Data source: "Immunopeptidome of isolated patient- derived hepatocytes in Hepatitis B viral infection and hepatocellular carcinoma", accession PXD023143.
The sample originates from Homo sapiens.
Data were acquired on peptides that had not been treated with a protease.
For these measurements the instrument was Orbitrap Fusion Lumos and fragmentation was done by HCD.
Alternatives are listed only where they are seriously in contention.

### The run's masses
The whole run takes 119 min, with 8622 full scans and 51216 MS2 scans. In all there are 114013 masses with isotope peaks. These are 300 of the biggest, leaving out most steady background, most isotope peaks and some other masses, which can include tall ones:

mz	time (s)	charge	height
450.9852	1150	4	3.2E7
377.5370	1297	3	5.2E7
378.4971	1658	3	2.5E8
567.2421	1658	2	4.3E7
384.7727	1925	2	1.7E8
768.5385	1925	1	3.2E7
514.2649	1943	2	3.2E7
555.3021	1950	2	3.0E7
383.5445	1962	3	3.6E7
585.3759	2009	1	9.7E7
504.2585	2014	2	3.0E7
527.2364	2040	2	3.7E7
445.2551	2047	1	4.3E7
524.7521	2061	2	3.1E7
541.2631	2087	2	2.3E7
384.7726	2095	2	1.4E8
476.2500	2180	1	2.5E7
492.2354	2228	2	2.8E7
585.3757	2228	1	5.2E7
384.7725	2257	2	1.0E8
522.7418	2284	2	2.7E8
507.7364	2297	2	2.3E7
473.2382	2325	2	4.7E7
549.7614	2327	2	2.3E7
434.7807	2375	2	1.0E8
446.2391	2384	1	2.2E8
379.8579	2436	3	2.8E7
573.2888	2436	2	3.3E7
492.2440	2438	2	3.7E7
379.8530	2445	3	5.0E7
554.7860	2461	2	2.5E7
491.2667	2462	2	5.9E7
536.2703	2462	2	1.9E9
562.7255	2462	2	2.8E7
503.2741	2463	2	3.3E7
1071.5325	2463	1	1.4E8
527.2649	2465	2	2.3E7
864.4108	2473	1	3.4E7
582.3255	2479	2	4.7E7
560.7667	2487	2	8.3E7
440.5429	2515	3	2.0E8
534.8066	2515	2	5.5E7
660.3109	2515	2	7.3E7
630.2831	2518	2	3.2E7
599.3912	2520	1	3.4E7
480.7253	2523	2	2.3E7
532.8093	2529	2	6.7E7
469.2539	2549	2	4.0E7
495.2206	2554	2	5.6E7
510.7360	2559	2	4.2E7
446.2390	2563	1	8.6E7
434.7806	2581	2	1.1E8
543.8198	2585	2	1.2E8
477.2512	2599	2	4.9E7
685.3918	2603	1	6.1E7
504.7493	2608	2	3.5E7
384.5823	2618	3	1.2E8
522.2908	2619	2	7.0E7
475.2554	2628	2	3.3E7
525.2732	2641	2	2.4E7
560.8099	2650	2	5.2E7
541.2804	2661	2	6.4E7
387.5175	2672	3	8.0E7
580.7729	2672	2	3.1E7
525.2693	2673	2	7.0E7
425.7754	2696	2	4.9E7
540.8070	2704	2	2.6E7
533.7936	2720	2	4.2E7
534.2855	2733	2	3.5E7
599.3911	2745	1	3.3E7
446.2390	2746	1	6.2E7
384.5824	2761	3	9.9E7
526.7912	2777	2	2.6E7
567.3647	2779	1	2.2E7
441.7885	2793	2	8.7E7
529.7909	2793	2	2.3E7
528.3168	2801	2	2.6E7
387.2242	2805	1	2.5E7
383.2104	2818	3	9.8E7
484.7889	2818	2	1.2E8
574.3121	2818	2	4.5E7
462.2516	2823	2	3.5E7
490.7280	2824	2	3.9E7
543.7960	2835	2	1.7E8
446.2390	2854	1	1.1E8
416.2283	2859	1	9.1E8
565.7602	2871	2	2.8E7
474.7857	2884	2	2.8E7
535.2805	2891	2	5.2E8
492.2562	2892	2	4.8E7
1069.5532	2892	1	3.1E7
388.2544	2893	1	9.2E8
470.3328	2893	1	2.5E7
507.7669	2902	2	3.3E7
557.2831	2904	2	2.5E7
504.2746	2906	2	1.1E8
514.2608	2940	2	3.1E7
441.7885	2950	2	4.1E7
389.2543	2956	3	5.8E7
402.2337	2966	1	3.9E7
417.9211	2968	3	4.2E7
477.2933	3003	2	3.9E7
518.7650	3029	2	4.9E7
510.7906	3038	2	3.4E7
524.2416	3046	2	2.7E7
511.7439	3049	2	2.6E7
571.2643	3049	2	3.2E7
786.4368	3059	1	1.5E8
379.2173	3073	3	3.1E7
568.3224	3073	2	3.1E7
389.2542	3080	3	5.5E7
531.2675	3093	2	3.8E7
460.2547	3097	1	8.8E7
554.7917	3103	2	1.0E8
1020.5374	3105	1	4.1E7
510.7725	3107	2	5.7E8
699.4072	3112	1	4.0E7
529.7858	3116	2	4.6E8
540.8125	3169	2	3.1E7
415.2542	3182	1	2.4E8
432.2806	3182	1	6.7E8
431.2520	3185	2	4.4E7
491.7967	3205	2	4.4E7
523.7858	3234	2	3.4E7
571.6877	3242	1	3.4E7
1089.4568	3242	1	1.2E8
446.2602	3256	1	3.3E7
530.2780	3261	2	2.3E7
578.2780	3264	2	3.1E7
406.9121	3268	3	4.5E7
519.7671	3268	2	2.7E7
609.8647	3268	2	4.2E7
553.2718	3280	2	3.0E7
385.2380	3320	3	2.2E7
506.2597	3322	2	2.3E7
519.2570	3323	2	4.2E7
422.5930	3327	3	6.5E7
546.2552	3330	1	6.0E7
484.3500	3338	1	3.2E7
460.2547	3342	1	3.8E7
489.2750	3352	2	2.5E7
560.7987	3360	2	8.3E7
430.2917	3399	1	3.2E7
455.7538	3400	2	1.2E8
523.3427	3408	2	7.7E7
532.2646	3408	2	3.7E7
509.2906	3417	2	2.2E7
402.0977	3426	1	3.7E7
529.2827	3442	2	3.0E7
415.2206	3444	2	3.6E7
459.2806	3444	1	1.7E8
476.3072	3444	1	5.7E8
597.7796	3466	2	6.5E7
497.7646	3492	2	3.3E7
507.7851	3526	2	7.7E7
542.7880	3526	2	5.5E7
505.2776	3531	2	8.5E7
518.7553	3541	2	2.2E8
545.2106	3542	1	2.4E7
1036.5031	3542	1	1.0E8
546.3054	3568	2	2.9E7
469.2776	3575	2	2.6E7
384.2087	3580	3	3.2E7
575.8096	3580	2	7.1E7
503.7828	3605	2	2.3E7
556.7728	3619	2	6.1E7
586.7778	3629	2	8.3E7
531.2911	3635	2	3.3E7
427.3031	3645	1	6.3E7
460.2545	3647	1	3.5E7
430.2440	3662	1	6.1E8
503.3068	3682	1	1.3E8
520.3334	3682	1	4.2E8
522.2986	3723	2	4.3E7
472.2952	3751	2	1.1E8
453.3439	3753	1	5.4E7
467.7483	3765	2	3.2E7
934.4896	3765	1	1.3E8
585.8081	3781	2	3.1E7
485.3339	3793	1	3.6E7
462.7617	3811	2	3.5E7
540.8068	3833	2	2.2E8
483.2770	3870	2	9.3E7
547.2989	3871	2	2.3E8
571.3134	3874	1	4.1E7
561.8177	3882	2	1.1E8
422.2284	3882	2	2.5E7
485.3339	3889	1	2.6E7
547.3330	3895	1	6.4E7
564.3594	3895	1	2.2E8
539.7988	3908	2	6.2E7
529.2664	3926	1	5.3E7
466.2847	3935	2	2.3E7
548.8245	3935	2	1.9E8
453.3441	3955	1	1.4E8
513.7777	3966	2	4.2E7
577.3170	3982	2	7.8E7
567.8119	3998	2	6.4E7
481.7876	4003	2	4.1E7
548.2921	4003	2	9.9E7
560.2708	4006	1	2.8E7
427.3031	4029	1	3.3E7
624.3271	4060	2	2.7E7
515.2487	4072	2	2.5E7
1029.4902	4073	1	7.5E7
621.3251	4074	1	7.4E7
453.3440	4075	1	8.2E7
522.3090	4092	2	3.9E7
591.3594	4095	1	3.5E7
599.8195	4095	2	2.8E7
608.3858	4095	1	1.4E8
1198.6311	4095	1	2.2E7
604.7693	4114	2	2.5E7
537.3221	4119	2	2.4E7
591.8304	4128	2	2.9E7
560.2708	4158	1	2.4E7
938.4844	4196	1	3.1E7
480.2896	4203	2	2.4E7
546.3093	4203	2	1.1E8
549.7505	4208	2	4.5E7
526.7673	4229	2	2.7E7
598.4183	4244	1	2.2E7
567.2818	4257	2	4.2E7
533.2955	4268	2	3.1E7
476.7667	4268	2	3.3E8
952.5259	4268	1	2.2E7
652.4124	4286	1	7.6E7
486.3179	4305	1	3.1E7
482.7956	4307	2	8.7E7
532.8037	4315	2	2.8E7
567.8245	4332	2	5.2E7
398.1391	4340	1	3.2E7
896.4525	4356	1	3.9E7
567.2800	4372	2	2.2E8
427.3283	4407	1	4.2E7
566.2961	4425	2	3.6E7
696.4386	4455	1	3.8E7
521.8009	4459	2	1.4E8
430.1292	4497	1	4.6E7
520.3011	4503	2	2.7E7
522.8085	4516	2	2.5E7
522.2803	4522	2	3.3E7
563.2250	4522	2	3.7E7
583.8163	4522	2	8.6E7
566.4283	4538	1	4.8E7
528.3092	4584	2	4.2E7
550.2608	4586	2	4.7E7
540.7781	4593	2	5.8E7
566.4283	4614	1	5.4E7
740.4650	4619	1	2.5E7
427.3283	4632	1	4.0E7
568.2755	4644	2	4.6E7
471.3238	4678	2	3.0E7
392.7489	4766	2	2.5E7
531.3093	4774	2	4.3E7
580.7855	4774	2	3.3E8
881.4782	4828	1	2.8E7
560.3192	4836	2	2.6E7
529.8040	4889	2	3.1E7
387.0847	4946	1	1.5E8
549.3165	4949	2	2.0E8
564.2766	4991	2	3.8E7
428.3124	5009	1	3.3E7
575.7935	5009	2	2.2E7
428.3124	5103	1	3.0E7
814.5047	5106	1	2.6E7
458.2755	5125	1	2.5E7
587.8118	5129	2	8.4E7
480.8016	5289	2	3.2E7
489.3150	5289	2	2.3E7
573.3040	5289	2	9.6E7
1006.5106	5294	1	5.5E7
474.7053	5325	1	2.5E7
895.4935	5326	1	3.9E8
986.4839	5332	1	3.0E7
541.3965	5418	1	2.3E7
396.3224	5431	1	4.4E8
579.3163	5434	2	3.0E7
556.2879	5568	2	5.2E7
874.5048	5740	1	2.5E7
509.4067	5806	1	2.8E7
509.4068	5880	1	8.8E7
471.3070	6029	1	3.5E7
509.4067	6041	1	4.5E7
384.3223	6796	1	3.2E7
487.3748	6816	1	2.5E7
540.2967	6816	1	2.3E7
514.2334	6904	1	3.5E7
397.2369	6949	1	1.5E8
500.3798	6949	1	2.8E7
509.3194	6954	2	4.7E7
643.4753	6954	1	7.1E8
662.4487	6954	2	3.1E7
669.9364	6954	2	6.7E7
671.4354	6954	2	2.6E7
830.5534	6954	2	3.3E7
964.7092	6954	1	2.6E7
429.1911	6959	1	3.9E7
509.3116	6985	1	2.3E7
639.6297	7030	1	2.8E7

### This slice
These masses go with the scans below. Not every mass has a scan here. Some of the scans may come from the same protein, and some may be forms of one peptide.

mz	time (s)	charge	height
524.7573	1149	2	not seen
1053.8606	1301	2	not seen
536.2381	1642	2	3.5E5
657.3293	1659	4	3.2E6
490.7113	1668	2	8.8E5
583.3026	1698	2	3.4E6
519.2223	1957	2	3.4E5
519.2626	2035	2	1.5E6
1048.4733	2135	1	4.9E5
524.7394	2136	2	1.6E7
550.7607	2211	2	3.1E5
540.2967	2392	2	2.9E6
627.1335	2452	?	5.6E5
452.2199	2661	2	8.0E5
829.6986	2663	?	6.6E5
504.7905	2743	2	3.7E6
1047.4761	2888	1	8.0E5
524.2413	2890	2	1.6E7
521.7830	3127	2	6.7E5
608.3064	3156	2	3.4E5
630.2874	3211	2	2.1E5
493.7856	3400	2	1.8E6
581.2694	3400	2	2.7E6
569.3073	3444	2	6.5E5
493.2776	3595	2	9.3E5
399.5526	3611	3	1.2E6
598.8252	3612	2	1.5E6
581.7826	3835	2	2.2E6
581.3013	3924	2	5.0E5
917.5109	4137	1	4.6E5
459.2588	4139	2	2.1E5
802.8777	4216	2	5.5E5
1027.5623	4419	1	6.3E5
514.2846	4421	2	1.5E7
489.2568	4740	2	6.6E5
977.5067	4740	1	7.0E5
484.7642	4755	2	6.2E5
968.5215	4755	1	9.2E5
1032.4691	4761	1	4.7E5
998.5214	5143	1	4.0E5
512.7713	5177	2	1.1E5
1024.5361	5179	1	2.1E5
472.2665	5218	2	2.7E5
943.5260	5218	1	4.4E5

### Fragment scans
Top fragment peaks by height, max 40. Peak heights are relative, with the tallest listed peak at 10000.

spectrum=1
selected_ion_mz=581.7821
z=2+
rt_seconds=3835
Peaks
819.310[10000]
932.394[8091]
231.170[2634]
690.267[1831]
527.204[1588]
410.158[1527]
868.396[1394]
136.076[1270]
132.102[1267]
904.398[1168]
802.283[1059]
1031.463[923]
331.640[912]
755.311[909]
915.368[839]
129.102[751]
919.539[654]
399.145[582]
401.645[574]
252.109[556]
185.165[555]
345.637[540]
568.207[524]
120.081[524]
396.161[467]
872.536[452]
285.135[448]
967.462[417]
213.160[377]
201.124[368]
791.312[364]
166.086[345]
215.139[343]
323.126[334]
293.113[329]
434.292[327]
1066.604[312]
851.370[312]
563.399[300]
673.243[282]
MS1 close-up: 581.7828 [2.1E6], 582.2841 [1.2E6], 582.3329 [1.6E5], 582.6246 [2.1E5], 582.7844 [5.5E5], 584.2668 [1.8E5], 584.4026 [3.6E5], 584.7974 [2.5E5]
Assignments: {"y1": 132.102, "y2": 231.170, "b2": 252.109, "b3": 399.145, "b4": 527.204, "b5": 690.267, "b5++": 345.637, "b6": 819.310, "b6++": 410.158, "b7": 932.394, "b8": 1031.463, "y2-H2O": 213.160, "b5-NH3": 673.243, "b6-CH4SO": 755.311, "b6-NH3": 802.283, "b6-NH3++": 401.645, "b7-CH4SO": 868.396, "b7-NH3": 915.368, "b8-CH4SO": 967.462, "a6": 791.312, "a7": 904.398, "YE internal": 293.113, "M[Oxidation]QYE internal": 568.207, "immonium Y": 136.076}
Call: NHM[Oxidation]QYEIVI
Confidence in the match: very high, 99%
From: Inter-alpha-trypsin inhibitor heavy chain H1 (ITIH1, P19827)

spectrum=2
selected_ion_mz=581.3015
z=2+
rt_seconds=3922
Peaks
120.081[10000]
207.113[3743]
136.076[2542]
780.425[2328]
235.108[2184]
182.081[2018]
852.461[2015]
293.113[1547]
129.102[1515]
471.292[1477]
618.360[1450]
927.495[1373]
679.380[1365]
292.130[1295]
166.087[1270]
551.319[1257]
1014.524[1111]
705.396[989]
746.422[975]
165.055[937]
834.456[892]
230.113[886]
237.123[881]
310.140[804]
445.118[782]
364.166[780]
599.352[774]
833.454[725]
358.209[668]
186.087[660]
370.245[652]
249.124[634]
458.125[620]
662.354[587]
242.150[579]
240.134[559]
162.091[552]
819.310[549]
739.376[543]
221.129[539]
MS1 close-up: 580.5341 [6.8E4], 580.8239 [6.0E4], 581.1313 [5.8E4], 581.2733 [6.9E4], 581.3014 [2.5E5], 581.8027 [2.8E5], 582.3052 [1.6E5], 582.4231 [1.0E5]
Assignments: {"y1": 182.081, "y2": 310.140, "y4": 551.319, "y5": 679.380, "y6": 780.425, "y7": 927.495, "y8": 1014.524, "b2": 235.108, "b6": 739.376, "b7": 852.461, "y2-H2O": 292.130, "y2-NH3": 293.113, "y5-NH3": 662.354, "b3-H2O": 364.166, "b7-H2O": 834.456, "a2": 207.113, "FT-CO internal": 221.129, "TQ internal": 230.113, "IQ internal": 242.150, "FT internal": 249.124, "TQK internal": 358.209, "QKI internal": 370.245, "TQKI internal": 471.292, "immonium F": 120.081, "immonium Y": 136.076}
Call: FSFTQKIQY
Confidence in the match: very high, 99%
From: NPC1-like intracellular cholesterol transporter 1 (NPC1L1, Q9UHC9)

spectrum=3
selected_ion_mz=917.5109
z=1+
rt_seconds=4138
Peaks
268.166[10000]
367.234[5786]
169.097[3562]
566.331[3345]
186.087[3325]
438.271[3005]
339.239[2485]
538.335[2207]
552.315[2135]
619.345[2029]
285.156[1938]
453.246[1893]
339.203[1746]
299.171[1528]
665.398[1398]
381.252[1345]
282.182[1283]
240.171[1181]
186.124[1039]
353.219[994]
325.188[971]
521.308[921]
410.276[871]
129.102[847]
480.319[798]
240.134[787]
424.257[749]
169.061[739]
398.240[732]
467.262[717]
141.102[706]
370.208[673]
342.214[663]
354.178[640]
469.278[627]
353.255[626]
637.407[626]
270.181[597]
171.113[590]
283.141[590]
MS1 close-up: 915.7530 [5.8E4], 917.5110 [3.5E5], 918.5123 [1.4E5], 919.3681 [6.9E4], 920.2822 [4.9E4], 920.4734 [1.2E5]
Assignments: {"y6": 619.345, "b2": 186.087, "b3": 299.171, "b5": 467.262, "b6": 566.331, "b7": 665.398, "a6": 538.335, "a7": 637.407}
Call: GQLPAVVAY
Confidence in the match: very high, 99%
From: NPC1-like intracellular cholesterol transporter 1 (NPC1L1, Q9UHC9)

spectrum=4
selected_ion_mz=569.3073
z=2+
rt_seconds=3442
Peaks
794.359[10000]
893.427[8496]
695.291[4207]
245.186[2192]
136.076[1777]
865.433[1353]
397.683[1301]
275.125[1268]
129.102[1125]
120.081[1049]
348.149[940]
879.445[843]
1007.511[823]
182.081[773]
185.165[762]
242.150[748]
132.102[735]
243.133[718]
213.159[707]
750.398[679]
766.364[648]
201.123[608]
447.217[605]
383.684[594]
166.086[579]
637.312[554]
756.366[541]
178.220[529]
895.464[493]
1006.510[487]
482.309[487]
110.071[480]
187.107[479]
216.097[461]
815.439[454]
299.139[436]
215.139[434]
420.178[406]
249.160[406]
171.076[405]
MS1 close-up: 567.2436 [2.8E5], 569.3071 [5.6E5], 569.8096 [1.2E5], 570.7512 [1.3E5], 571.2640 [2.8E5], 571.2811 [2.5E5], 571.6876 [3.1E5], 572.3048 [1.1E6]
Assignments: {"y1": 132.102, "y2": 245.186, "b2": 275.125, "b6": 695.291, "b6++": 348.149, "b7": 794.359, "b7++": 397.683, "b8": 893.427, "b8++": 447.217, "b9": 1006.510, "b3-H2O": 420.178, "a7": 766.364, "a8": 865.433, "VI-CO internal": 185.165, "VI internal": 213.159, "immonium H": 110.071, "immonium Y": 136.076}
Call: HHYEGAVVIL
Confidence in the match: very high, 99%
From: GMP synthase [glutamine-hydrolyzing] (GMPS, P49915)

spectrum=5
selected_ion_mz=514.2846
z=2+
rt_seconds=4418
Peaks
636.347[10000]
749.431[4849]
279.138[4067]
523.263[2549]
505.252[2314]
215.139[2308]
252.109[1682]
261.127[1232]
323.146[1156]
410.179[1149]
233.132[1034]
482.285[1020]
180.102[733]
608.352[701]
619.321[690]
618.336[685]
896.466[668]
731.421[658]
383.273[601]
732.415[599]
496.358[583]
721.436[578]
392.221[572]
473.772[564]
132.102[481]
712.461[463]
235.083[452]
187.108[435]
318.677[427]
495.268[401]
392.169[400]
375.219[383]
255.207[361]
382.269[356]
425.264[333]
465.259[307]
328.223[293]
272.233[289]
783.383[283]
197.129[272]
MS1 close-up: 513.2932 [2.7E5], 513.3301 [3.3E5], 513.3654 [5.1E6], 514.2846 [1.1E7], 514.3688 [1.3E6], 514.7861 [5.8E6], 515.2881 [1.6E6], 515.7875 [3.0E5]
Assignments: {"y1": 132.102, "y2": 279.138, "y3": 392.221, "b2": 252.109, "b3": 323.146, "b4": 410.179, "b5": 523.263, "b6": 636.347, "b6++": 318.677, "b7": 749.431, "b7++": 375.219, "b8": 896.466, "y2-CH4SO": 215.139, "y2-H2O": 261.127, "y3-CH4SO": 328.223, "y7-CH4SO": 712.461, "b2-NH3": 235.083, "b4-H2O": 392.169, "b5-H2O": 505.252, "b6-H2O": 618.336, "b6-NH3": 619.321, "b7-H2O": 731.421, "a5": 495.268, "a6": 608.352, "a7": 721.436, "precursor-CH4SO++": 482.285}
Call: NHASILIM[Oxidation]L
Confidence in the match: very high, 99%
From: Inter-alpha-trypsin inhibitor heavy chain H1 (ITIH1, P19827)

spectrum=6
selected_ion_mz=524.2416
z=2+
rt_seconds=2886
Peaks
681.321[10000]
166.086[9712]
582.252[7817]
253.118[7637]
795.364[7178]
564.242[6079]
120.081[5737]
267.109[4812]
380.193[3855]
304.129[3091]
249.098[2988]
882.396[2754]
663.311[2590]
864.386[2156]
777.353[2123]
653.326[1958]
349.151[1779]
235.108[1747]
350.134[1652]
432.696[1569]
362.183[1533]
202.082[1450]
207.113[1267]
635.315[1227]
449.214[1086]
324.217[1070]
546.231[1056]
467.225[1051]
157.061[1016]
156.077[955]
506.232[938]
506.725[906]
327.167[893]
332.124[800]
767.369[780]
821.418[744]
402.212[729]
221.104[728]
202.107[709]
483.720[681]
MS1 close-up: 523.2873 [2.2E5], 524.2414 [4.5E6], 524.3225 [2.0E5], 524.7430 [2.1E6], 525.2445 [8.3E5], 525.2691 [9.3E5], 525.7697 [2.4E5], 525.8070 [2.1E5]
Assignments: {"y1": 166.086, "y2": 253.118, "b2": 267.109, "b3": 380.193, "b4": 467.225, "b5": 582.252, "b6": 681.321, "b7": 795.364, "b8": 882.396, "y2-H2O": 235.108, "y3-H2O": 349.151, "y3-NH3": 350.134, "b2-H2O": 249.098, "b3-H2O": 362.183, "b4-H2O": 449.214, "b5-H2O": 564.242, "b6-H2O": 663.311, "b7-H2O": 777.353, "b8-H2O": 864.386, "b8-H2O++": 432.696, "a6": 653.326, "a7": 767.369, "NS internal": 202.082, "immonium F": 120.081}
Call: EHLSDVNSF
Confidence in the match: very high, 99%
From: Aldehyde oxidase (AOX1, Q06278)

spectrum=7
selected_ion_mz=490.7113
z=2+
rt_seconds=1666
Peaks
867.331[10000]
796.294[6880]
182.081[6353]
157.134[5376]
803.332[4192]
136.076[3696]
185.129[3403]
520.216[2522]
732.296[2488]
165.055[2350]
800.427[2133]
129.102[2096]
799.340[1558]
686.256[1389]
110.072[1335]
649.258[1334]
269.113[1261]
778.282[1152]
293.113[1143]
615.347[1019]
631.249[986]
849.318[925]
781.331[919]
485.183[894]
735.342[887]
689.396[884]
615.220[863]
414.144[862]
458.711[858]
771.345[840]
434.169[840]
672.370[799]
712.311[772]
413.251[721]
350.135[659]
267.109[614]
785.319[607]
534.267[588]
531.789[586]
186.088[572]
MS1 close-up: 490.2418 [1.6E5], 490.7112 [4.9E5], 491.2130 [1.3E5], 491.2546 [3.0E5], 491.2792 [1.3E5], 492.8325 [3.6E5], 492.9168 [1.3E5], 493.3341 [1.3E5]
Assignments: {"y1": 182.081, "y2": 269.113, "y5": 520.216, "y6": 649.258, "y7": 796.294, "y8": 867.331, "y8++": 434.169, "b2": 185.129, "b7": 712.311, "b8": 799.340, "y6-H2O": 631.249, "y7-CH4SO": 732.296, "y7-H2O": 778.282, "y8-CH4SO": 803.332, "y8-H2O": 849.318, "b5-CH4SO": 534.267, "b8-CH4SO": 735.342, "b8-H2O": 781.331, "a2": 157.134, "a8": 771.345, "precursor-CH4SO++": 458.711, "EH internal": 267.109, "M[Oxidation]EH internal": 414.144, "AM[Oxidation]EH internal": 485.183, "immonium H": 110.072, "immonium Y": 136.076}
Call: LAM[Oxidation]EHGGSY
Confidence in the match: very high, 99%
From: Plasmalemma vesicle-associated protein (PLVAP, Q9BX97)

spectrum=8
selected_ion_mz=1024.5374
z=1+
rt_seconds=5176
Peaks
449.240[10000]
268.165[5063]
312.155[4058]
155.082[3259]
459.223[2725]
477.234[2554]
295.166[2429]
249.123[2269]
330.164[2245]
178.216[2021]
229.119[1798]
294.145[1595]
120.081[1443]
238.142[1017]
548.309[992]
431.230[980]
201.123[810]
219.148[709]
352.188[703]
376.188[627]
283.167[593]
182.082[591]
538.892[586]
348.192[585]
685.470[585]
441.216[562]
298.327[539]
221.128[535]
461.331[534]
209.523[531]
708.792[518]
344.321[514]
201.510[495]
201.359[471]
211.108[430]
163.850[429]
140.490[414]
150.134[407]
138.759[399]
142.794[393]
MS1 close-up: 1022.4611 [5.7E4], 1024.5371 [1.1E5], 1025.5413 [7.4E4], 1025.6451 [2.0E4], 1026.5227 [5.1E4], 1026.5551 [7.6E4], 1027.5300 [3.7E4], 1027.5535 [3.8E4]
Assignments: {"y1": 182.082, "y2": 295.166, "y3": 352.188, "y4": 449.240, "y5": 548.309, "b2": 229.119, "b3": 330.164, "b4": 477.234, "y4-H2O": 431.230, "b4-H2O": 459.223, "a2": 201.123, "PG internal": 155.082, "TF-CO internal": 221.128, "TF internal": 249.123, "PGL internal": 268.165, "VTF internal": 348.192, "immonium F": 120.081}
Call: EVTFVPGLY
Confidence in the match: very high, 99%
From: DNA topoisomerase 2-beta (TOP2B, Q02880) (or a close relative)

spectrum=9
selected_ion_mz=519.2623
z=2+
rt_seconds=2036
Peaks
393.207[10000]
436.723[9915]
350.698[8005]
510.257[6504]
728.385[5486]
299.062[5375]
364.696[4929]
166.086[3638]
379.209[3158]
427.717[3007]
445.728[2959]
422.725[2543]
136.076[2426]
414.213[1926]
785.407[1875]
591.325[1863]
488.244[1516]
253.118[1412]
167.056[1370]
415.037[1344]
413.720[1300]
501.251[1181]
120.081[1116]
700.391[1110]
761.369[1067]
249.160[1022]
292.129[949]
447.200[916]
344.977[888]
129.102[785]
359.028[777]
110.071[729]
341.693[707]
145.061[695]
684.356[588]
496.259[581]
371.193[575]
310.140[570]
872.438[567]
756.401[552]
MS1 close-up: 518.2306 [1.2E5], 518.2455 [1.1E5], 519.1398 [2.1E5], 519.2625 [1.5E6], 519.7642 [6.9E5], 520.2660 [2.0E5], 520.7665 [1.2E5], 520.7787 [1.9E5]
Assignments: {"y1": 166.086, "y2": 253.118, "y3": 310.140, "y4": 447.200, "y7": 761.369, "b5": 591.325, "b6": 728.385, "b6++": 364.696, "b7": 785.407, "b7++": 393.207, "b8": 872.438, "b8++": 436.723, "y3-H2O": 292.129, "b8-H2O++": 427.717, "a2": 249.160, "a6": 700.391, "precursor-H2O++": 510.257, "GS internal": 145.061, "immonium H": 110.071, "immonium F": 120.081, "immonium Y": 136.076}
Call: YLRGTHGSF
Confidence in the match: very high, 98%
From: Ficolin-2 (FCN2, Q15485)

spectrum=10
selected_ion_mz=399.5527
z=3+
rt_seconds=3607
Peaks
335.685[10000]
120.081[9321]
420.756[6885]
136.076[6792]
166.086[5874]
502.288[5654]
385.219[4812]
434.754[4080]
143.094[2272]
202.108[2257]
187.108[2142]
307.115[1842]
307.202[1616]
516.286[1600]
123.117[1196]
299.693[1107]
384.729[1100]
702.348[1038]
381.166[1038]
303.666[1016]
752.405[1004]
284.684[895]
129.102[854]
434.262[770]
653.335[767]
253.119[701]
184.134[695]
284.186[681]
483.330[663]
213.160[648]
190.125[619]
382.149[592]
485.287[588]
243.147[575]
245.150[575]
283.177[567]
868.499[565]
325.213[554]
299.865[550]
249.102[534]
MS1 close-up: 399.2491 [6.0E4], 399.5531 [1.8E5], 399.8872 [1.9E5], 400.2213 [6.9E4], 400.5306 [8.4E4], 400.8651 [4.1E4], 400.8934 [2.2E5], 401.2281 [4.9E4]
Assignments: {"y1": 166.086, "b5++": 335.685, "b6++": 385.219, "b7": 868.499, "b7++": 434.754, "b8++": 516.286, "b5-NH3": 653.335, "b6-NH3": 752.405, "immonium F": 120.081, "immonium Y": 136.076}
Call: ERIRDVVYF
Confidence in the match: very high, 99%
From: Anaphase-promoting complex subunit 5 (ANAPC5, Q9UJX4)

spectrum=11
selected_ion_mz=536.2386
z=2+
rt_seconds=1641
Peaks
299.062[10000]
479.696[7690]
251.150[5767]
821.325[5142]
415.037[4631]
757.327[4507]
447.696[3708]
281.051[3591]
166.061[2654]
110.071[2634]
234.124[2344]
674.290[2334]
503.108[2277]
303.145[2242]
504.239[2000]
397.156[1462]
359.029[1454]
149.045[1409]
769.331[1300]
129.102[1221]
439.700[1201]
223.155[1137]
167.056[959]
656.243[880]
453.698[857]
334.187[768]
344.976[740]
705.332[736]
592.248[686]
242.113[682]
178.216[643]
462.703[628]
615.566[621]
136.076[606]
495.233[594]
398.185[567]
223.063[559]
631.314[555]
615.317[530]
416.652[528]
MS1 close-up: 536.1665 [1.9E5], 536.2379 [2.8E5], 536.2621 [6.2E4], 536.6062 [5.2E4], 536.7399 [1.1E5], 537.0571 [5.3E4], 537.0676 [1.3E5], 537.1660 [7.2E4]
Assignments: {"y2": 303.145, "y6": 674.290, "y7": 821.325, "y8++": 479.696, "b2": 251.150, "b3": 398.185, "b7": 769.331, "b8++": 453.698, "y7-CH4SO": 757.327, "y8-CH4SO++": 447.696, "b3-CH4SO": 334.187, "b7-CH4SO": 705.332, "a2": 223.155, "precursor-CH4SO++": 504.239, "immonium H": 110.071}
Call: IHM[Oxidation]GGQEHF
Confidence in the match: very high, 99%
From: Aldehyde oxidase (AOX1, Q06278)

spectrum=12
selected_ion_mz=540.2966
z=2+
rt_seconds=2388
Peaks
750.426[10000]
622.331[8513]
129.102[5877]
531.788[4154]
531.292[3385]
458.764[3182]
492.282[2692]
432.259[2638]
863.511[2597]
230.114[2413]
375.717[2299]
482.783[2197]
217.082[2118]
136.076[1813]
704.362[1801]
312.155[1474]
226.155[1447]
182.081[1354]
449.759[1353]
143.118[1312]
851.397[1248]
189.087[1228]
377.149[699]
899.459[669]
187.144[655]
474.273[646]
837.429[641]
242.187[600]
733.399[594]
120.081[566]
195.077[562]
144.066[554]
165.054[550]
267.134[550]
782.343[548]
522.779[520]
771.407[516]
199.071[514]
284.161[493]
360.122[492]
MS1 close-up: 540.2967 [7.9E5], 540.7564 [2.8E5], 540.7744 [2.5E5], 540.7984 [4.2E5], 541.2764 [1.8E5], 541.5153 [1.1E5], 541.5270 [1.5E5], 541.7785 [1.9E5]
Assignments: {"y1": 182.081, "y5": 622.331, "y6": 750.426, "y6++": 375.717, "y7": 863.511, "y7++": 432.259, "y8++": 482.783, "b2": 217.082, "b8++": 449.759, "y6-NH3": 733.399, "y8-NH3++": 474.273, "b2-H2O": 199.071, "b3-H2O": 312.155, "a2": 189.087, "precursor-H2O++": 531.292, "precursor-NH3++": 531.788, "IK internal": 242.187, "immonium Y": 136.076}
Call: DTIKGRLNY
Confidence in the match: very high, 99%
From: Cytoplasmic polyadenylation element-binding protein 4 (CPEB4, Q17RY0)
Probable second peptide in the scan: TQM[Oxidation]PDPKTF (2+, m/z 540.76): b2 230.114, y2 267.134, b3 377.149, y4 492.282, y6 704.362, y7 851.397

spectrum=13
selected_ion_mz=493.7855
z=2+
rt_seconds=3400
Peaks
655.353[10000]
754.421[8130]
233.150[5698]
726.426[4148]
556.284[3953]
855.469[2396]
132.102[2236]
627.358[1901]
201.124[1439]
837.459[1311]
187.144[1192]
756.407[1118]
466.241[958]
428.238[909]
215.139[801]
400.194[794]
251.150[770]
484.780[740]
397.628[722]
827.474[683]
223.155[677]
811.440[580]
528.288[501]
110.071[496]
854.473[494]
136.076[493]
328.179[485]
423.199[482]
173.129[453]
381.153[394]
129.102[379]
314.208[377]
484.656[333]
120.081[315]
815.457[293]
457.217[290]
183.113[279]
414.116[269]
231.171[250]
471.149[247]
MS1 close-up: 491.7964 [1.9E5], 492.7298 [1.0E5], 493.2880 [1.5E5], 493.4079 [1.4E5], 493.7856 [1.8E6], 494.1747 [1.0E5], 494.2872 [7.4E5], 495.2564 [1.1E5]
Assignments: {"y1": 132.102, "y2": 233.150, "b3": 400.194, "b4": 457.217, "b5": 556.284, "b6": 655.353, "b6++": 328.179, "b7": 754.421, "b8": 855.469, "b8++": 428.238, "y2-H2O": 215.139, "y3-H2O": 314.208, "b8-H2O": 837.459, "a5": 528.288, "a6": 627.358, "a7": 726.426, "a8": 827.474, "precursor-H2O++": 484.780, "VT-CO internal": 173.129, "VT-H2O internal": 183.113, "VT internal": 201.124}
Call: RQDGVVVTI
Confidence in the match: very high, 99%
From: Inter-alpha-trypsin inhibitor heavy chain H1 (ITIH1, P19827)

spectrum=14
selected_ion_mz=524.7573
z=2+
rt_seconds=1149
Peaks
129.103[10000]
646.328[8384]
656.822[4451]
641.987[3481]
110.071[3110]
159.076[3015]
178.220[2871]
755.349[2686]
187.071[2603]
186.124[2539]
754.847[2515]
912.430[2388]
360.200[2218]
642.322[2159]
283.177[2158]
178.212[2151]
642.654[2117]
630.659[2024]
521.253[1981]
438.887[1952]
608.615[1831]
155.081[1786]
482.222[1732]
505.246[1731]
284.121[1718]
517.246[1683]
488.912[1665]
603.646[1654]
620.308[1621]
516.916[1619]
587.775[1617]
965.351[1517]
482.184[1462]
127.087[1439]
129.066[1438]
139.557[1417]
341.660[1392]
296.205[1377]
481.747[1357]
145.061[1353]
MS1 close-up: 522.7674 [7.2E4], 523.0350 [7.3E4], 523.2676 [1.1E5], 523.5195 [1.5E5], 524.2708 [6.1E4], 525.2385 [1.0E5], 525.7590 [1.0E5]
Assignments: -
Call: not identified

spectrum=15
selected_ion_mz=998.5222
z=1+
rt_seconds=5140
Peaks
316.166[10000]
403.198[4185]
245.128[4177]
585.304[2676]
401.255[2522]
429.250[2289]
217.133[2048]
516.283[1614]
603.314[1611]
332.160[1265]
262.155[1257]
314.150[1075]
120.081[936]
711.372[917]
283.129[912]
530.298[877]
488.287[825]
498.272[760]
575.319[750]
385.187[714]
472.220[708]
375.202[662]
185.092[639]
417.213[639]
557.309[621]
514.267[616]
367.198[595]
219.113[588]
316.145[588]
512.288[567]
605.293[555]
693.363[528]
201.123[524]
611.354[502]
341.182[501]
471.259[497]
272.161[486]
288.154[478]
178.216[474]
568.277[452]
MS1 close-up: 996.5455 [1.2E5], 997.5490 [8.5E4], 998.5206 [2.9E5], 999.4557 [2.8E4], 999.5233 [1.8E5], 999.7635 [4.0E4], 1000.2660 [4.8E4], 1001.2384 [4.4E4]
Assignments: {"y2": 283.129, "y6": 711.372, "b2": 201.123, "b3": 288.154, "b6": 603.314, "y6-H2O": 693.363, "b4-H2O": 367.198, "b5-H2O": 514.267, "b6-H2O": 585.304, "a6": 575.319, "immonium F": 120.081}
Call: SLSPFAITY
Confidence in the match: high, 90%
From: Transmembrane protein 214 (TMEM214, Q6NUQ4)

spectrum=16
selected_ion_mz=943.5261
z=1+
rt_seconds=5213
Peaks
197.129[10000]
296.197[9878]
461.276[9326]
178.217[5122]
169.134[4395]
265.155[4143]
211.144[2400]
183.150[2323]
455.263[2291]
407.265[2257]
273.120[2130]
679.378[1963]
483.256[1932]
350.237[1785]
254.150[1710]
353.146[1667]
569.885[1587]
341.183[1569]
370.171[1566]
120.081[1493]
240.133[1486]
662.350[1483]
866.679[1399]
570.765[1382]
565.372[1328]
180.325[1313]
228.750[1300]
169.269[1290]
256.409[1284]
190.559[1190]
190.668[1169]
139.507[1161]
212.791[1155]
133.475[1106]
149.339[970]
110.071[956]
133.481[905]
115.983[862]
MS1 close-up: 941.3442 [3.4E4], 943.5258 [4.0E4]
Assignments: {"y2": 265.155, "y4": 461.276, "b3": 273.120, "b4": 370.171, "b5": 483.256, "b7": 679.378, "b4-NH3": 353.146, "b7-NH3": 662.350, "a5": 455.263, "PVV internal": 296.197, "PLPV internal": 407.265, "immonium F": 120.081}
Call: GQSPLPVVF
Confidence in the match: very high, 98%
From: Protein NYNRIN (NYNRIN, Q9P2P1)

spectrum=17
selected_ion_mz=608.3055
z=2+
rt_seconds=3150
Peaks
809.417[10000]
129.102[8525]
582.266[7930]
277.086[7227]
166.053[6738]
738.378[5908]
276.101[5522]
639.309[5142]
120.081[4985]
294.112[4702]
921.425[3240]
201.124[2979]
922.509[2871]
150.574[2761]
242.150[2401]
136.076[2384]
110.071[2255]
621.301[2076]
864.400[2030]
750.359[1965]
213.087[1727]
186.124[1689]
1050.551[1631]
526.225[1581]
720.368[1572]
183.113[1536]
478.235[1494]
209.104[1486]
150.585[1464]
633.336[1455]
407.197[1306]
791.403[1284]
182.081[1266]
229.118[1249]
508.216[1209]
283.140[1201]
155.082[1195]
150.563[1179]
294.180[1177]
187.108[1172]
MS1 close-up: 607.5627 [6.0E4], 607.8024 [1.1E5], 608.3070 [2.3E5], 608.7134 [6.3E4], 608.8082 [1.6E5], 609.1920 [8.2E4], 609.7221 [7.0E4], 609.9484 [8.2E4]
Assignments: {"y1": 166.053, "y2": 294.112, "y3": 407.197, "y4": 478.235, "b2": 209.104, "b5": 526.225, "b6": 639.309, "b7": 738.378, "b8": 809.417, "b9": 922.509, "b10": 1050.551, "y2-H2O": 276.101, "y2-NH3": 277.086, "b5-H2O": 508.216, "b6-H2O": 621.301, "b7-H2O": 720.368, "b8-H2O": 791.403, "LQ internal": 242.150, "immonium H": 110.071}
Call: AHDTTLVALQM[Oxidation]
Confidence in the match: very high, 99%
From: Lysosomal acid phosphatase (ACP2, P11117)

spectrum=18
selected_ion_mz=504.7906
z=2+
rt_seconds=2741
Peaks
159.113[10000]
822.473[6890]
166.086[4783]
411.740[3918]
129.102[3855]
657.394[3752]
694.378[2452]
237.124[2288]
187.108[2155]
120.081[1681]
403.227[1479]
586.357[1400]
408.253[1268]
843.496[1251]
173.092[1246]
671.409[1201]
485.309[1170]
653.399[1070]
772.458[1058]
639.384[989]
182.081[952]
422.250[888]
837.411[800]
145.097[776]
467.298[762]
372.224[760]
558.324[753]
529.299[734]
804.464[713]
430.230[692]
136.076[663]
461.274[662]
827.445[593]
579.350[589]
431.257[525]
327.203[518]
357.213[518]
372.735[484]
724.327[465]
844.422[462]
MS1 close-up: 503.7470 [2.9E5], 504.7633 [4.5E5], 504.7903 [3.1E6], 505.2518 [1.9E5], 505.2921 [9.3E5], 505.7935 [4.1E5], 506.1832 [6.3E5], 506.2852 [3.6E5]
Assignments: {"y1": 166.086, "y2": 237.124, "y5": 579.350, "y6": 694.378, "y7": 822.473, "y7++": 411.740, "y8++": 461.274, "b2": 187.108, "b4": 430.230, "b5": 558.324, "b6": 671.409, "b7": 772.458, "b8": 843.496, "b8++": 422.250, "y7-H2O": 804.464, "y7-NH3++": 403.227, "b6-H2O": 653.399, "b6-H2O++": 327.203, "a2": 159.113, "TA-CO internal": 145.097, "TA internal": 173.092, "DKI internal": 357.213, "KDK internal": 372.224, "KDKI internal": 485.309, "immonium F": 120.081}
Call: SVKDKITAF
Confidence in the match: very high, 99%
From: Complex I assembly factor ACAD9, mitochondrial (ACAD9, Q9H845)

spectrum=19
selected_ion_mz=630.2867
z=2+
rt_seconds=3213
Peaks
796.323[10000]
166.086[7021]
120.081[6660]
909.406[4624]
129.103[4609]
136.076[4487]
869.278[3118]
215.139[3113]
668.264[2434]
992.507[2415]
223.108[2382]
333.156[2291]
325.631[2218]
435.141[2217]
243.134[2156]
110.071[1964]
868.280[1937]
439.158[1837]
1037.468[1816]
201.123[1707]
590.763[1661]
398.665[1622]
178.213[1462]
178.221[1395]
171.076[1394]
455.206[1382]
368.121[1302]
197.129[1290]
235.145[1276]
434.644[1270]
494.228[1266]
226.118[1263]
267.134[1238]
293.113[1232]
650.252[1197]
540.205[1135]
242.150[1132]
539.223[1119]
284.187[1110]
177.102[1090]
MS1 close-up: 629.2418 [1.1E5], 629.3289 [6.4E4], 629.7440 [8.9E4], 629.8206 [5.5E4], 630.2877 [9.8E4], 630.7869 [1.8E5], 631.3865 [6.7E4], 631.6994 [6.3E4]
Assignments: {"y1": 166.086, "y2": 223.108, "b3": 368.121, "b4": 439.158, "b5": 540.205, "b6": 668.264, "b7": 796.323, "b7++": 398.665, "b8": 909.406, "b8++": 455.206, "b9": 1037.468, "y3-H2O": 333.156, "b6-H2O": 650.252, "b6-H2O++": 325.631, "QL internal": 242.150, "immonium H": 110.071, "immonium F": 120.081}
Call: DHDATQQLQGF
Confidence in the match: very high, 99%
From: Inter-alpha-trypsin inhibitor heavy chain H1 (ITIH1, P19827)

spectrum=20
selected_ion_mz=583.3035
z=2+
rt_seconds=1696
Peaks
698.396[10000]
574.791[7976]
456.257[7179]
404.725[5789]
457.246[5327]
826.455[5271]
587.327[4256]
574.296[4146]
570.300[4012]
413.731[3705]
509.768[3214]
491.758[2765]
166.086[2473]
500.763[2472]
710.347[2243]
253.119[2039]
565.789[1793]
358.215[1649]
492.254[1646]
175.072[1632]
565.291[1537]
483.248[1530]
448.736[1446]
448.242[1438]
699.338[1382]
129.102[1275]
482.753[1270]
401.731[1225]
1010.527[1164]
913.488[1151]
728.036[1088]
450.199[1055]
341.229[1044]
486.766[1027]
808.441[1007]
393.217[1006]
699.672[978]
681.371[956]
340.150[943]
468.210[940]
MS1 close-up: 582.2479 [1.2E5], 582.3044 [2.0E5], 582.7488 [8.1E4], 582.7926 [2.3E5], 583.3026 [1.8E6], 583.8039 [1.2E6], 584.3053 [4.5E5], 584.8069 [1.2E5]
Assignments: {"y1": 166.086, "y2": 253.119, "y3": 340.150, "y4": 468.210, "y6": 710.347, "b3": 341.229, "b4": 456.257, "b5": 570.300, "b6": 698.396, "b7": 826.455, "b7++": 413.731, "b8": 913.488, "b8++": 457.246, "b9++": 500.763, "y4-H2O": 450.199, "b6-NH3": 681.371, "b7-H2O": 808.441, "b7-H2O++": 404.725, "b8-H2O++": 448.242, "b8-NH3++": 448.736, "b9-H2O++": 491.758, "b9-NH3++": 492.254, "precursor-H2O++": 574.296, "precursor-NH3++": 574.791, "SS internal": 175.072}
Call: RIADNKQSSF
Confidence in the match: very high, 99%
From: Inter-alpha-trypsin inhibitor heavy chain H1 (ITIH1, P19827)

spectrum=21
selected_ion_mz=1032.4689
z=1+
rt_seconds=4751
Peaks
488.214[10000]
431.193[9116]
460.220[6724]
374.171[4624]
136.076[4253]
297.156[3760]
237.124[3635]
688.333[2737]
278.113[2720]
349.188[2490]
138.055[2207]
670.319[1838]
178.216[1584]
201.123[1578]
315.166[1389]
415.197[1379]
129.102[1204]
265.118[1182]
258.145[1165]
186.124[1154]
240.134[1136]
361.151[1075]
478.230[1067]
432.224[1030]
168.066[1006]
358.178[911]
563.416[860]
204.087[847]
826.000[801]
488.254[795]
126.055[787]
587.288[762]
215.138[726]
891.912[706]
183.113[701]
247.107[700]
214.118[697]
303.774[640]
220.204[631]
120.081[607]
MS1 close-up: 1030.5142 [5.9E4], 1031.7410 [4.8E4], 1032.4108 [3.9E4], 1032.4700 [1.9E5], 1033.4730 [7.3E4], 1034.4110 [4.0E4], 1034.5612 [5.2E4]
Assignments: {"b3": 374.171, "b4": 431.193, "b5": 488.214, "b6": 587.288, "b7": 688.333, "b7-H2O": 670.319, "a2": 183.113, "a5": 460.220, "VT internal": 201.123, "GGV internal": 214.118, "TY-CO internal": 237.124, "GVT-H2O internal": 240.134, "TY-H2O internal": 247.107, "GVT internal": 258.145, "TY internal": 265.118, "YGG internal": 278.113, "GGVT internal": 315.166, "immonium Y": 136.076}
Call: [Gln->pyro-Glu]-QVYGGVTYY
Confidence in the match: very high, 99%
From: Protein CASC3 (CASC3, O15234)

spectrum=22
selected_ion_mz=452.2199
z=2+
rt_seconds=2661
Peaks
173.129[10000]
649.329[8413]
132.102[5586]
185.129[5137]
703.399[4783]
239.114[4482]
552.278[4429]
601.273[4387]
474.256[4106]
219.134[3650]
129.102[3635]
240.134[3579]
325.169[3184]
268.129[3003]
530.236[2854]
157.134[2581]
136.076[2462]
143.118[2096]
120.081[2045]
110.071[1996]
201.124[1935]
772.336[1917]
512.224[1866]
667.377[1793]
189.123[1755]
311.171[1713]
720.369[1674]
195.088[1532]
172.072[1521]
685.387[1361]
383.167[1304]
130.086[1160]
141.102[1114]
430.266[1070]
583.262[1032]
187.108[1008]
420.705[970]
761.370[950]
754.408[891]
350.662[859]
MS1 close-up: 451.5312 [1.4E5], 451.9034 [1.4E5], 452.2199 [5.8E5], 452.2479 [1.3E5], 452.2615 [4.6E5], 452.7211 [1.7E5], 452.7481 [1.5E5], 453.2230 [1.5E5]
Assignments: {"y1": 132.102, "y2": 189.123, "b2": 239.114, "b4": 383.167, "b5": 530.236, "b6": 601.273, "b8": 772.336, "b5-H2O": 512.224, "b6-H2O": 583.262, "immonium H": 110.071, "immonium F": 120.081}
Call: THGSFANGI
Confidence in the match: very high, 99%
From: Ficolin-2 (FCN2, Q15485)

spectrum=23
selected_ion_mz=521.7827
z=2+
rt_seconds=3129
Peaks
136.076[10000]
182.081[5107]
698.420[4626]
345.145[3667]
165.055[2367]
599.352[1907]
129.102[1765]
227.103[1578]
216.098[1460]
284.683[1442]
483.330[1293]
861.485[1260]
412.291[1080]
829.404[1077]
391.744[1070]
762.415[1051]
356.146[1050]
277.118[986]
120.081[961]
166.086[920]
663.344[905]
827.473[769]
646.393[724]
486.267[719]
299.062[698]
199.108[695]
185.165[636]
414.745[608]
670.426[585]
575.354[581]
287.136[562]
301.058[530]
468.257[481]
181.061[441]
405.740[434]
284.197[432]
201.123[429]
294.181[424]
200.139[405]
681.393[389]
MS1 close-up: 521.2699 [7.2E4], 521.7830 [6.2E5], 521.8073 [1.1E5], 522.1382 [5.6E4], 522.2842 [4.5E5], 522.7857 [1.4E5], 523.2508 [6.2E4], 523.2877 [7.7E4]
Assignments: {"y1": 182.081, "y2": 345.145, "y7": 827.473, "b2": 216.098, "b3": 287.136, "b5": 486.267, "b6": 599.352, "b7": 698.420, "b8": 861.485, "b5-H2O": 468.257, "b7-NH3": 681.393, "a7": 670.426, "AK internal": 200.139, "ALV internal": 284.197, "KALV internal": 412.291, "immonium Y": 136.076}
Call: SQAKALVYY
Confidence in the match: very high, 99%
From: Protein sel-1 homolog 1 (SEL1L, Q9UBV2)

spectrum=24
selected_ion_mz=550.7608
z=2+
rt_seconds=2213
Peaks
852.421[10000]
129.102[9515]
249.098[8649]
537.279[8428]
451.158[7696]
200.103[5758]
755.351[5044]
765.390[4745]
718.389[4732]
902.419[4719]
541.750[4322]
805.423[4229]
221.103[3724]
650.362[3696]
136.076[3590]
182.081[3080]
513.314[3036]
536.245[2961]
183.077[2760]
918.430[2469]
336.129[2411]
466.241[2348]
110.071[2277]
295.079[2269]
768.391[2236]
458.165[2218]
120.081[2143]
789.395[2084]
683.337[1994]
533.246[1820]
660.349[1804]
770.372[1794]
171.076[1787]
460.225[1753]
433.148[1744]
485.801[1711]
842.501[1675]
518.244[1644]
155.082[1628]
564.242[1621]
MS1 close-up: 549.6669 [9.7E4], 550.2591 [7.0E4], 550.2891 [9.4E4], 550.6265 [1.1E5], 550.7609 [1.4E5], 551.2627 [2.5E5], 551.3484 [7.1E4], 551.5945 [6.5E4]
Assignments: {"y1": 182.081, "y3": 466.241, "y4": 537.279, "y5": 650.362, "y6": 765.390, "y7": 852.421, "b2": 249.098, "b3": 336.129, "b4": 451.158, "b5": 564.242, "b8++": 460.225, "b4-H2O": 433.148, "b8-NH3": 902.419, "a2": 221.103, "a5": 536.245, "precursor-H2O++": 541.750, "AQ internal": 200.103, "immonium H": 110.071, "immonium Y": 136.076}
Call: [Gln->pyro-Glu]-QHSDIAQRY
Confidence in the match: very high, 99%
From: Endoplasmic reticulum resident protein 44 (ERP44, Q9BS26)

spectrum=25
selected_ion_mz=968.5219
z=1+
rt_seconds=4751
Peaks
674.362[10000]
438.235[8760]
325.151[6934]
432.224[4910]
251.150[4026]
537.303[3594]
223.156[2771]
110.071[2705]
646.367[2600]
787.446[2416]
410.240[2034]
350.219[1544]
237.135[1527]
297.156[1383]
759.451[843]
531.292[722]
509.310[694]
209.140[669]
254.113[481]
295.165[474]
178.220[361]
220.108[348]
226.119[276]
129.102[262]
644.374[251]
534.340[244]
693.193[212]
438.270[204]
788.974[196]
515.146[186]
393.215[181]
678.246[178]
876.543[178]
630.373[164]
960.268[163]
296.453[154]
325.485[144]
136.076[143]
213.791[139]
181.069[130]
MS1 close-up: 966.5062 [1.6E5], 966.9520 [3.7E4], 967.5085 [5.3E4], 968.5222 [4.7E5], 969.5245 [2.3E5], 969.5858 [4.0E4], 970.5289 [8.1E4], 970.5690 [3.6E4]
Assignments: {"y2": 295.165, "y3": 432.224, "y4": 531.292, "y5": 644.374, "b3": 254.113, "b4": 325.151, "b5": 438.235, "b6": 537.303, "b7": 674.362, "b8": 787.446, "a3": 226.119, "a4": 297.156, "a5": 410.240, "a6": 509.310, "a7": 646.367, "a8": 759.451, "VH-CO internal": 209.140, "HI-CO internal": 223.156, "VH internal": 237.135, "HI internal": 251.150, "LVH internal": 350.219, "immonium H": 110.071, "immonium Y": 136.076}
Call: [Gln->pyro-Glu]-QAAALVHIY
Confidence in the match: very high, 99%
From: Aldehyde oxidase (AOX1, Q06278)

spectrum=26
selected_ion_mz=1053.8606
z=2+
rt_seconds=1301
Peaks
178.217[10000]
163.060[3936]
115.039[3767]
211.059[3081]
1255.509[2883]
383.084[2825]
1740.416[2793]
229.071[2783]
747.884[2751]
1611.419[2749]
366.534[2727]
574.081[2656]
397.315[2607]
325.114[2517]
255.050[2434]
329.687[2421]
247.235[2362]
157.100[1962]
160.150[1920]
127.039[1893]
Assignments: -
Call: unidentified

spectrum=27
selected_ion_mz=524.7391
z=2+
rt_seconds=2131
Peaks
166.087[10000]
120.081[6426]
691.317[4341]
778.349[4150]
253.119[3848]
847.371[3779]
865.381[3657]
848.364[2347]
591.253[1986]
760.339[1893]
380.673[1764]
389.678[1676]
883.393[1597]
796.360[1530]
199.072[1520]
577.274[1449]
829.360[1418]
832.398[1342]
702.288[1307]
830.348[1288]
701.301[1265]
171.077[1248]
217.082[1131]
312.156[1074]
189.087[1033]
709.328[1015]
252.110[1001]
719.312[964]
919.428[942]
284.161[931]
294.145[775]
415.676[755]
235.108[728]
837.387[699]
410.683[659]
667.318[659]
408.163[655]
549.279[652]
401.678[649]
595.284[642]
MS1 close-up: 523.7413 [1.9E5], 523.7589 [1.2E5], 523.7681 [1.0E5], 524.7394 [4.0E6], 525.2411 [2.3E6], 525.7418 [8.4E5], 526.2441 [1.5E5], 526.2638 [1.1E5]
Assignments: {"y1": 166.087, "y2": 253.119, "y5": 591.253, "y6": 719.312, "y7": 832.398, "y8": 919.428, "b2": 217.082, "b5": 595.284, "b6": 709.328, "b7": 796.360, "b8": 883.393, "y2-H2O": 235.108, "y6-H2O": 701.301, "y6-NH3": 702.288, "b2-H2O": 199.072, "b3-H2O": 312.156, "b5-H2O": 577.274, "b6-H2O": 691.317, "b7-H2O": 778.349, "b7-H2O++": 389.678, "b8-H2O": 865.381, "a2": 189.087, "HN internal": 252.110, "immonium F": 120.081}
Call: ESIQHNSSF
Confidence in the match: very high, 99%
From: Aldehyde oxidase (AOX1, Q06278)

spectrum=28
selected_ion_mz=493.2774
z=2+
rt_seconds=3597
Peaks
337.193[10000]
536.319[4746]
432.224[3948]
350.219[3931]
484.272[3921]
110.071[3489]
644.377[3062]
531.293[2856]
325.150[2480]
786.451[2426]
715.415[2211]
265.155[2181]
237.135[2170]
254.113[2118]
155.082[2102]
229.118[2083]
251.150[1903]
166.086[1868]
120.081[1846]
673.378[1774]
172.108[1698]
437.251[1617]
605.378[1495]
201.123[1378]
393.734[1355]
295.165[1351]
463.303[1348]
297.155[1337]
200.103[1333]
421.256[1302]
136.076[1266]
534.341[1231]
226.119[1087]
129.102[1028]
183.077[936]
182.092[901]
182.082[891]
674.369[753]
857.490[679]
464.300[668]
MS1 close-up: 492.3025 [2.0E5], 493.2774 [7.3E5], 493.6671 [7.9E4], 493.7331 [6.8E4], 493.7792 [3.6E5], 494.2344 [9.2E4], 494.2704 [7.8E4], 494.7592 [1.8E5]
Against scan 25, the neutral mass is about 17.03 Da heavier. The peaks in common include scan 25's y2, y3, y4 and y5.
Assignments: {"y1": 182.082, "y2": 295.165, "y3": 432.224, "y4": 531.293, "y5": 644.377, "y6": 715.415, "y7": 786.451, "y8": 857.490, "b2": 200.103, "b2-H2O": 182.092, "b2-NH3": 183.077, "b3-NH3": 254.113, "b4-NH3": 325.150, "b5-H2O": 437.251, "b6-H2O": 536.319, "b7-H2O": 673.378, "b7-NH3": 674.369, "b7-H2O++": 337.193, "a2": 172.108, "precursor-H2O++": 484.272, "VH internal": 237.135, "HI internal": 251.150, "LVH internal": 350.219, "ALVH internal": 421.256, "LVHI internal": 463.303, "immonium H": 110.071, "immonium Y": 136.076}
Call: QAAALVHIY
Confidence in the match: very high, 99%
From: Aldehyde oxidase (AOX1, Q06278)

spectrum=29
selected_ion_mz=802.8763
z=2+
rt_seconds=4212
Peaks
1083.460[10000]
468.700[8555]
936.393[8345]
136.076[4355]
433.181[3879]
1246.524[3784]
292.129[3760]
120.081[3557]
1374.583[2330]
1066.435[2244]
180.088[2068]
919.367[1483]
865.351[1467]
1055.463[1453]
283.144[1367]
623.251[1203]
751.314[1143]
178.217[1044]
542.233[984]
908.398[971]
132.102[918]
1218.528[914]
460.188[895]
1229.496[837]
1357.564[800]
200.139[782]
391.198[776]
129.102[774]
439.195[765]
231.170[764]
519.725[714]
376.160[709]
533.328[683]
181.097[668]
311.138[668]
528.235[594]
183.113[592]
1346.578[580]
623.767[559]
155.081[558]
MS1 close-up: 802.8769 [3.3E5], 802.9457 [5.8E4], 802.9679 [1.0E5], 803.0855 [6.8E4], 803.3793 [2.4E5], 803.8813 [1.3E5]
Assignments: -
Call: unassigned

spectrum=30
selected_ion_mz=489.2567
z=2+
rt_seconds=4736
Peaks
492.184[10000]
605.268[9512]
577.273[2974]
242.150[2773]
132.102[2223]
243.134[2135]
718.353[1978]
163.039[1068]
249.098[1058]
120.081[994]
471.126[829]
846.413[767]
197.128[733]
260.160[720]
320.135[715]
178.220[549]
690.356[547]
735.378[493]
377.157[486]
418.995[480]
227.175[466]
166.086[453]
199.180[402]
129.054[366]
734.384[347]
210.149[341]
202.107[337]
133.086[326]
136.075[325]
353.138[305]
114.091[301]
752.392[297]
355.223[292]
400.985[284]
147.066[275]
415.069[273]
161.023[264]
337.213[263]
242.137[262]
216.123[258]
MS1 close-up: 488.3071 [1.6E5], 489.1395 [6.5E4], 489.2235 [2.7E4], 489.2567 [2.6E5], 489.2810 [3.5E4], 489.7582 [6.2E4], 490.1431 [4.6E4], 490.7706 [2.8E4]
Assignments: {"y1": 132.102, "y2": 260.160, "b2": 249.098, "b3": 320.135, "b4": 377.157, "b5": 492.184, "b6": 605.268, "b7": 718.353, "b8": 846.413, "y1-H2O": 114.091, "y2-H2O": 242.150, "y2-NH3": 243.134, "a6": 577.273, "a7": 690.356, "LL-CO internal": 199.180, "LL internal": 227.175}
Call: [Gln->pyro-Glu]-QHAGDLLQL
Confidence in the match: very high, 99%
From: Protein NYNRIN (NYNRIN, Q9P2P1)

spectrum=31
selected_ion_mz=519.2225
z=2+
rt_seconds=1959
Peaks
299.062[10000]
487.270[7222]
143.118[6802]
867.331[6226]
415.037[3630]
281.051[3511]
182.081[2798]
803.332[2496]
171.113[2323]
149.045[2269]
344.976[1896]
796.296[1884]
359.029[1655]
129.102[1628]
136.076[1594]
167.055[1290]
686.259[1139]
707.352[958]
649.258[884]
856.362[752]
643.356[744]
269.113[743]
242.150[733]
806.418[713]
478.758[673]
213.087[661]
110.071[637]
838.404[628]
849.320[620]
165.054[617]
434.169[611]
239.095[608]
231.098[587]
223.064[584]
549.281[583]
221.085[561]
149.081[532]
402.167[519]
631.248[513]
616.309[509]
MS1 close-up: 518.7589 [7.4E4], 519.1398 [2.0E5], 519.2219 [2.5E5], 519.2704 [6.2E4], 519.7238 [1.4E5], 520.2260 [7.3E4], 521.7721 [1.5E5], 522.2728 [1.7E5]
Compared with scan 7, this peptide measures about 57.02 Da heavier. Shared peaks include scan 7's y1, y2, y6, y7, y8 and y8++. Shifted by that mass: scan 7's b2 to 242.150 (b3 here), b8 to 856.362 (b9 here).
Assignments: {"y1": 182.081, "y2": 269.113, "y6": 649.258, "y7": 796.296, "y8": 867.331, "y8++": 434.169, "b2": 171.113, "b3": 242.150, "b9": 856.362, "y6-H2O": 631.248, "y8-CH4SO": 803.332, "y8-H2O": 849.320, "y8-CH4SO++": 402.167, "a2": 143.118, "immonium H": 110.071, "immonium Y": 136.076}
Call: GLAM[Oxidation]EHGGSY
Confidence in the match: very high, 99%
From: Plasmalemma vesicle-associated protein (PLVAP, Q9BX97)

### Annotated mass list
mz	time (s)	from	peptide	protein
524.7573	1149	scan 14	unknown	-
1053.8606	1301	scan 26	unknown	-
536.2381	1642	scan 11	IHM[Oxidation]GGQEHF	AOX1
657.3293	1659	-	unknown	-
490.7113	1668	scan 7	LAM[Oxidation]EHGGSY	PLVAP
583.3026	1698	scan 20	RIADNKQSSF	ITIH1
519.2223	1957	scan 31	GLAM[Oxidation]EHGGSY	PLVAP
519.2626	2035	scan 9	YLRGTHGSF	FCN2
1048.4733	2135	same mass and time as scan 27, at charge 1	ESIQHNSSF	AOX1
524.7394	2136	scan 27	ESIQHNSSF	AOX1
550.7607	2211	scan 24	[Gln->pyro-Glu]-QHSDIAQRY	ERP44
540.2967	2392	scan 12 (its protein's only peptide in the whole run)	DTIKGRLNY	CPEB4 (rests on one peptide)
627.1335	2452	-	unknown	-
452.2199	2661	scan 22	THGSFANGI	FCN2
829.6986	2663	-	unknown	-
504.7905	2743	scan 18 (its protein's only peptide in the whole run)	SVKDKITAF	ACAD9 (rests on one peptide)
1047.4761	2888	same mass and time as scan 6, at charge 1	EHLSDVNSF	AOX1
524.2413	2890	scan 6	EHLSDVNSF	AOX1
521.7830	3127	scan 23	SQAKALVYY	SEL1L
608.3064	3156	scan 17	AHDTTLVALQM[Oxidation]	ACP2
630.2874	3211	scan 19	DHDATQQLQGF	ITIH1
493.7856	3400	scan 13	RQDGVVVTI	ITIH1
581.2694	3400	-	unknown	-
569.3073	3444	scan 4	HHYEGAVVIL	GMPS
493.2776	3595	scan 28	QAAALVHIY	AOX1
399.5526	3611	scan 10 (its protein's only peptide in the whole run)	ERIRDVVYF	ANAPC5 (rests on one peptide)
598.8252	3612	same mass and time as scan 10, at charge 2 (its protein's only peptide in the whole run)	ERIRDVVYF	ANAPC5 (rests on one peptide)
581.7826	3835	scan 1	NHM[Oxidation]QYEIVI	ITIH1
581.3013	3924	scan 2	FSFTQKIQY	NPC1L1
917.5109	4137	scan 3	GQLPAVVAY	NPC1L1
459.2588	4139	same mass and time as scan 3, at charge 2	GQLPAVVAY	NPC1L1
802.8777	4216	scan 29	unknown	-
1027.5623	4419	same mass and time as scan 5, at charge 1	NHASILIM[Oxidation]L	ITIH1
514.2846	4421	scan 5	NHASILIM[Oxidation]L	ITIH1
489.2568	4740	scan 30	[Gln->pyro-Glu]-QHAGDLLQL	NYNRIN
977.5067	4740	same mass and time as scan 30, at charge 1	[Gln->pyro-Glu]-QHAGDLLQL	NYNRIN
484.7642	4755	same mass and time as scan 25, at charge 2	[Gln->pyro-Glu]-QAAALVHIY	AOX1
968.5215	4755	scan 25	[Gln->pyro-Glu]-QAAALVHIY	AOX1
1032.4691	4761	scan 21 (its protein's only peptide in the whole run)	[Gln->pyro-Glu]-QVYGGVTYY	CASC3 (rests on one peptide)
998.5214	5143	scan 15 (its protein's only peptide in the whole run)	SLSPFAITY	TMEM214 (rests on one peptide)
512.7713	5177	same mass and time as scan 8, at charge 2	EVTFVPGLY	TOP2B (or a close relative)
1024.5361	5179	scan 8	EVTFVPGLY	TOP2B (or a close relative)
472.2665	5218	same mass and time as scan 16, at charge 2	GQSPLPVVF	NYNRIN
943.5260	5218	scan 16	GQSPLPVVF	NYNRIN

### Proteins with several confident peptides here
- Scans 1, 5, 13, 19 and 20: 5 peptides of Inter-alpha-trypsin inhibitor heavy chain H1 (ITIH1, P19827). These scans cover residues 171-179, 393-401, 461-471, 514-523 and 771-779 of its 911 residues.
- Scans 2 and 3: 2 peptides of NPC1-like intracellular cholesterol transporter 1 (NPC1L1, Q9UHC9). These scans cover residues 148-156 and 928-936 of its 1359 residues.
- Scans 6, 11, 25, 27 and 28: 4 peptides of Aldehyde oxidase (AOX1, Q06278). These scans cover residues 645-653, 709-717, 743-751 and 1025-1033 of its 1338 residues.
- Scans 7 and 31: 2 peptides of Plasmalemma vesicle-associated protein (PLVAP, Q9BX97). These scans cover residues 2-11 of its 442 residues.
- Scans 9 and 22: 2 peptides of Ficolin-2 (FCN2, Q15485). These scans cover residues 279-291 of its 313 residues.
- Scans 16 and 30: 2 peptides of Protein NYNRIN (NYNRIN, Q9P2P1). These scans cover residues 173-181 and 1366-1374 of its 1898 residues.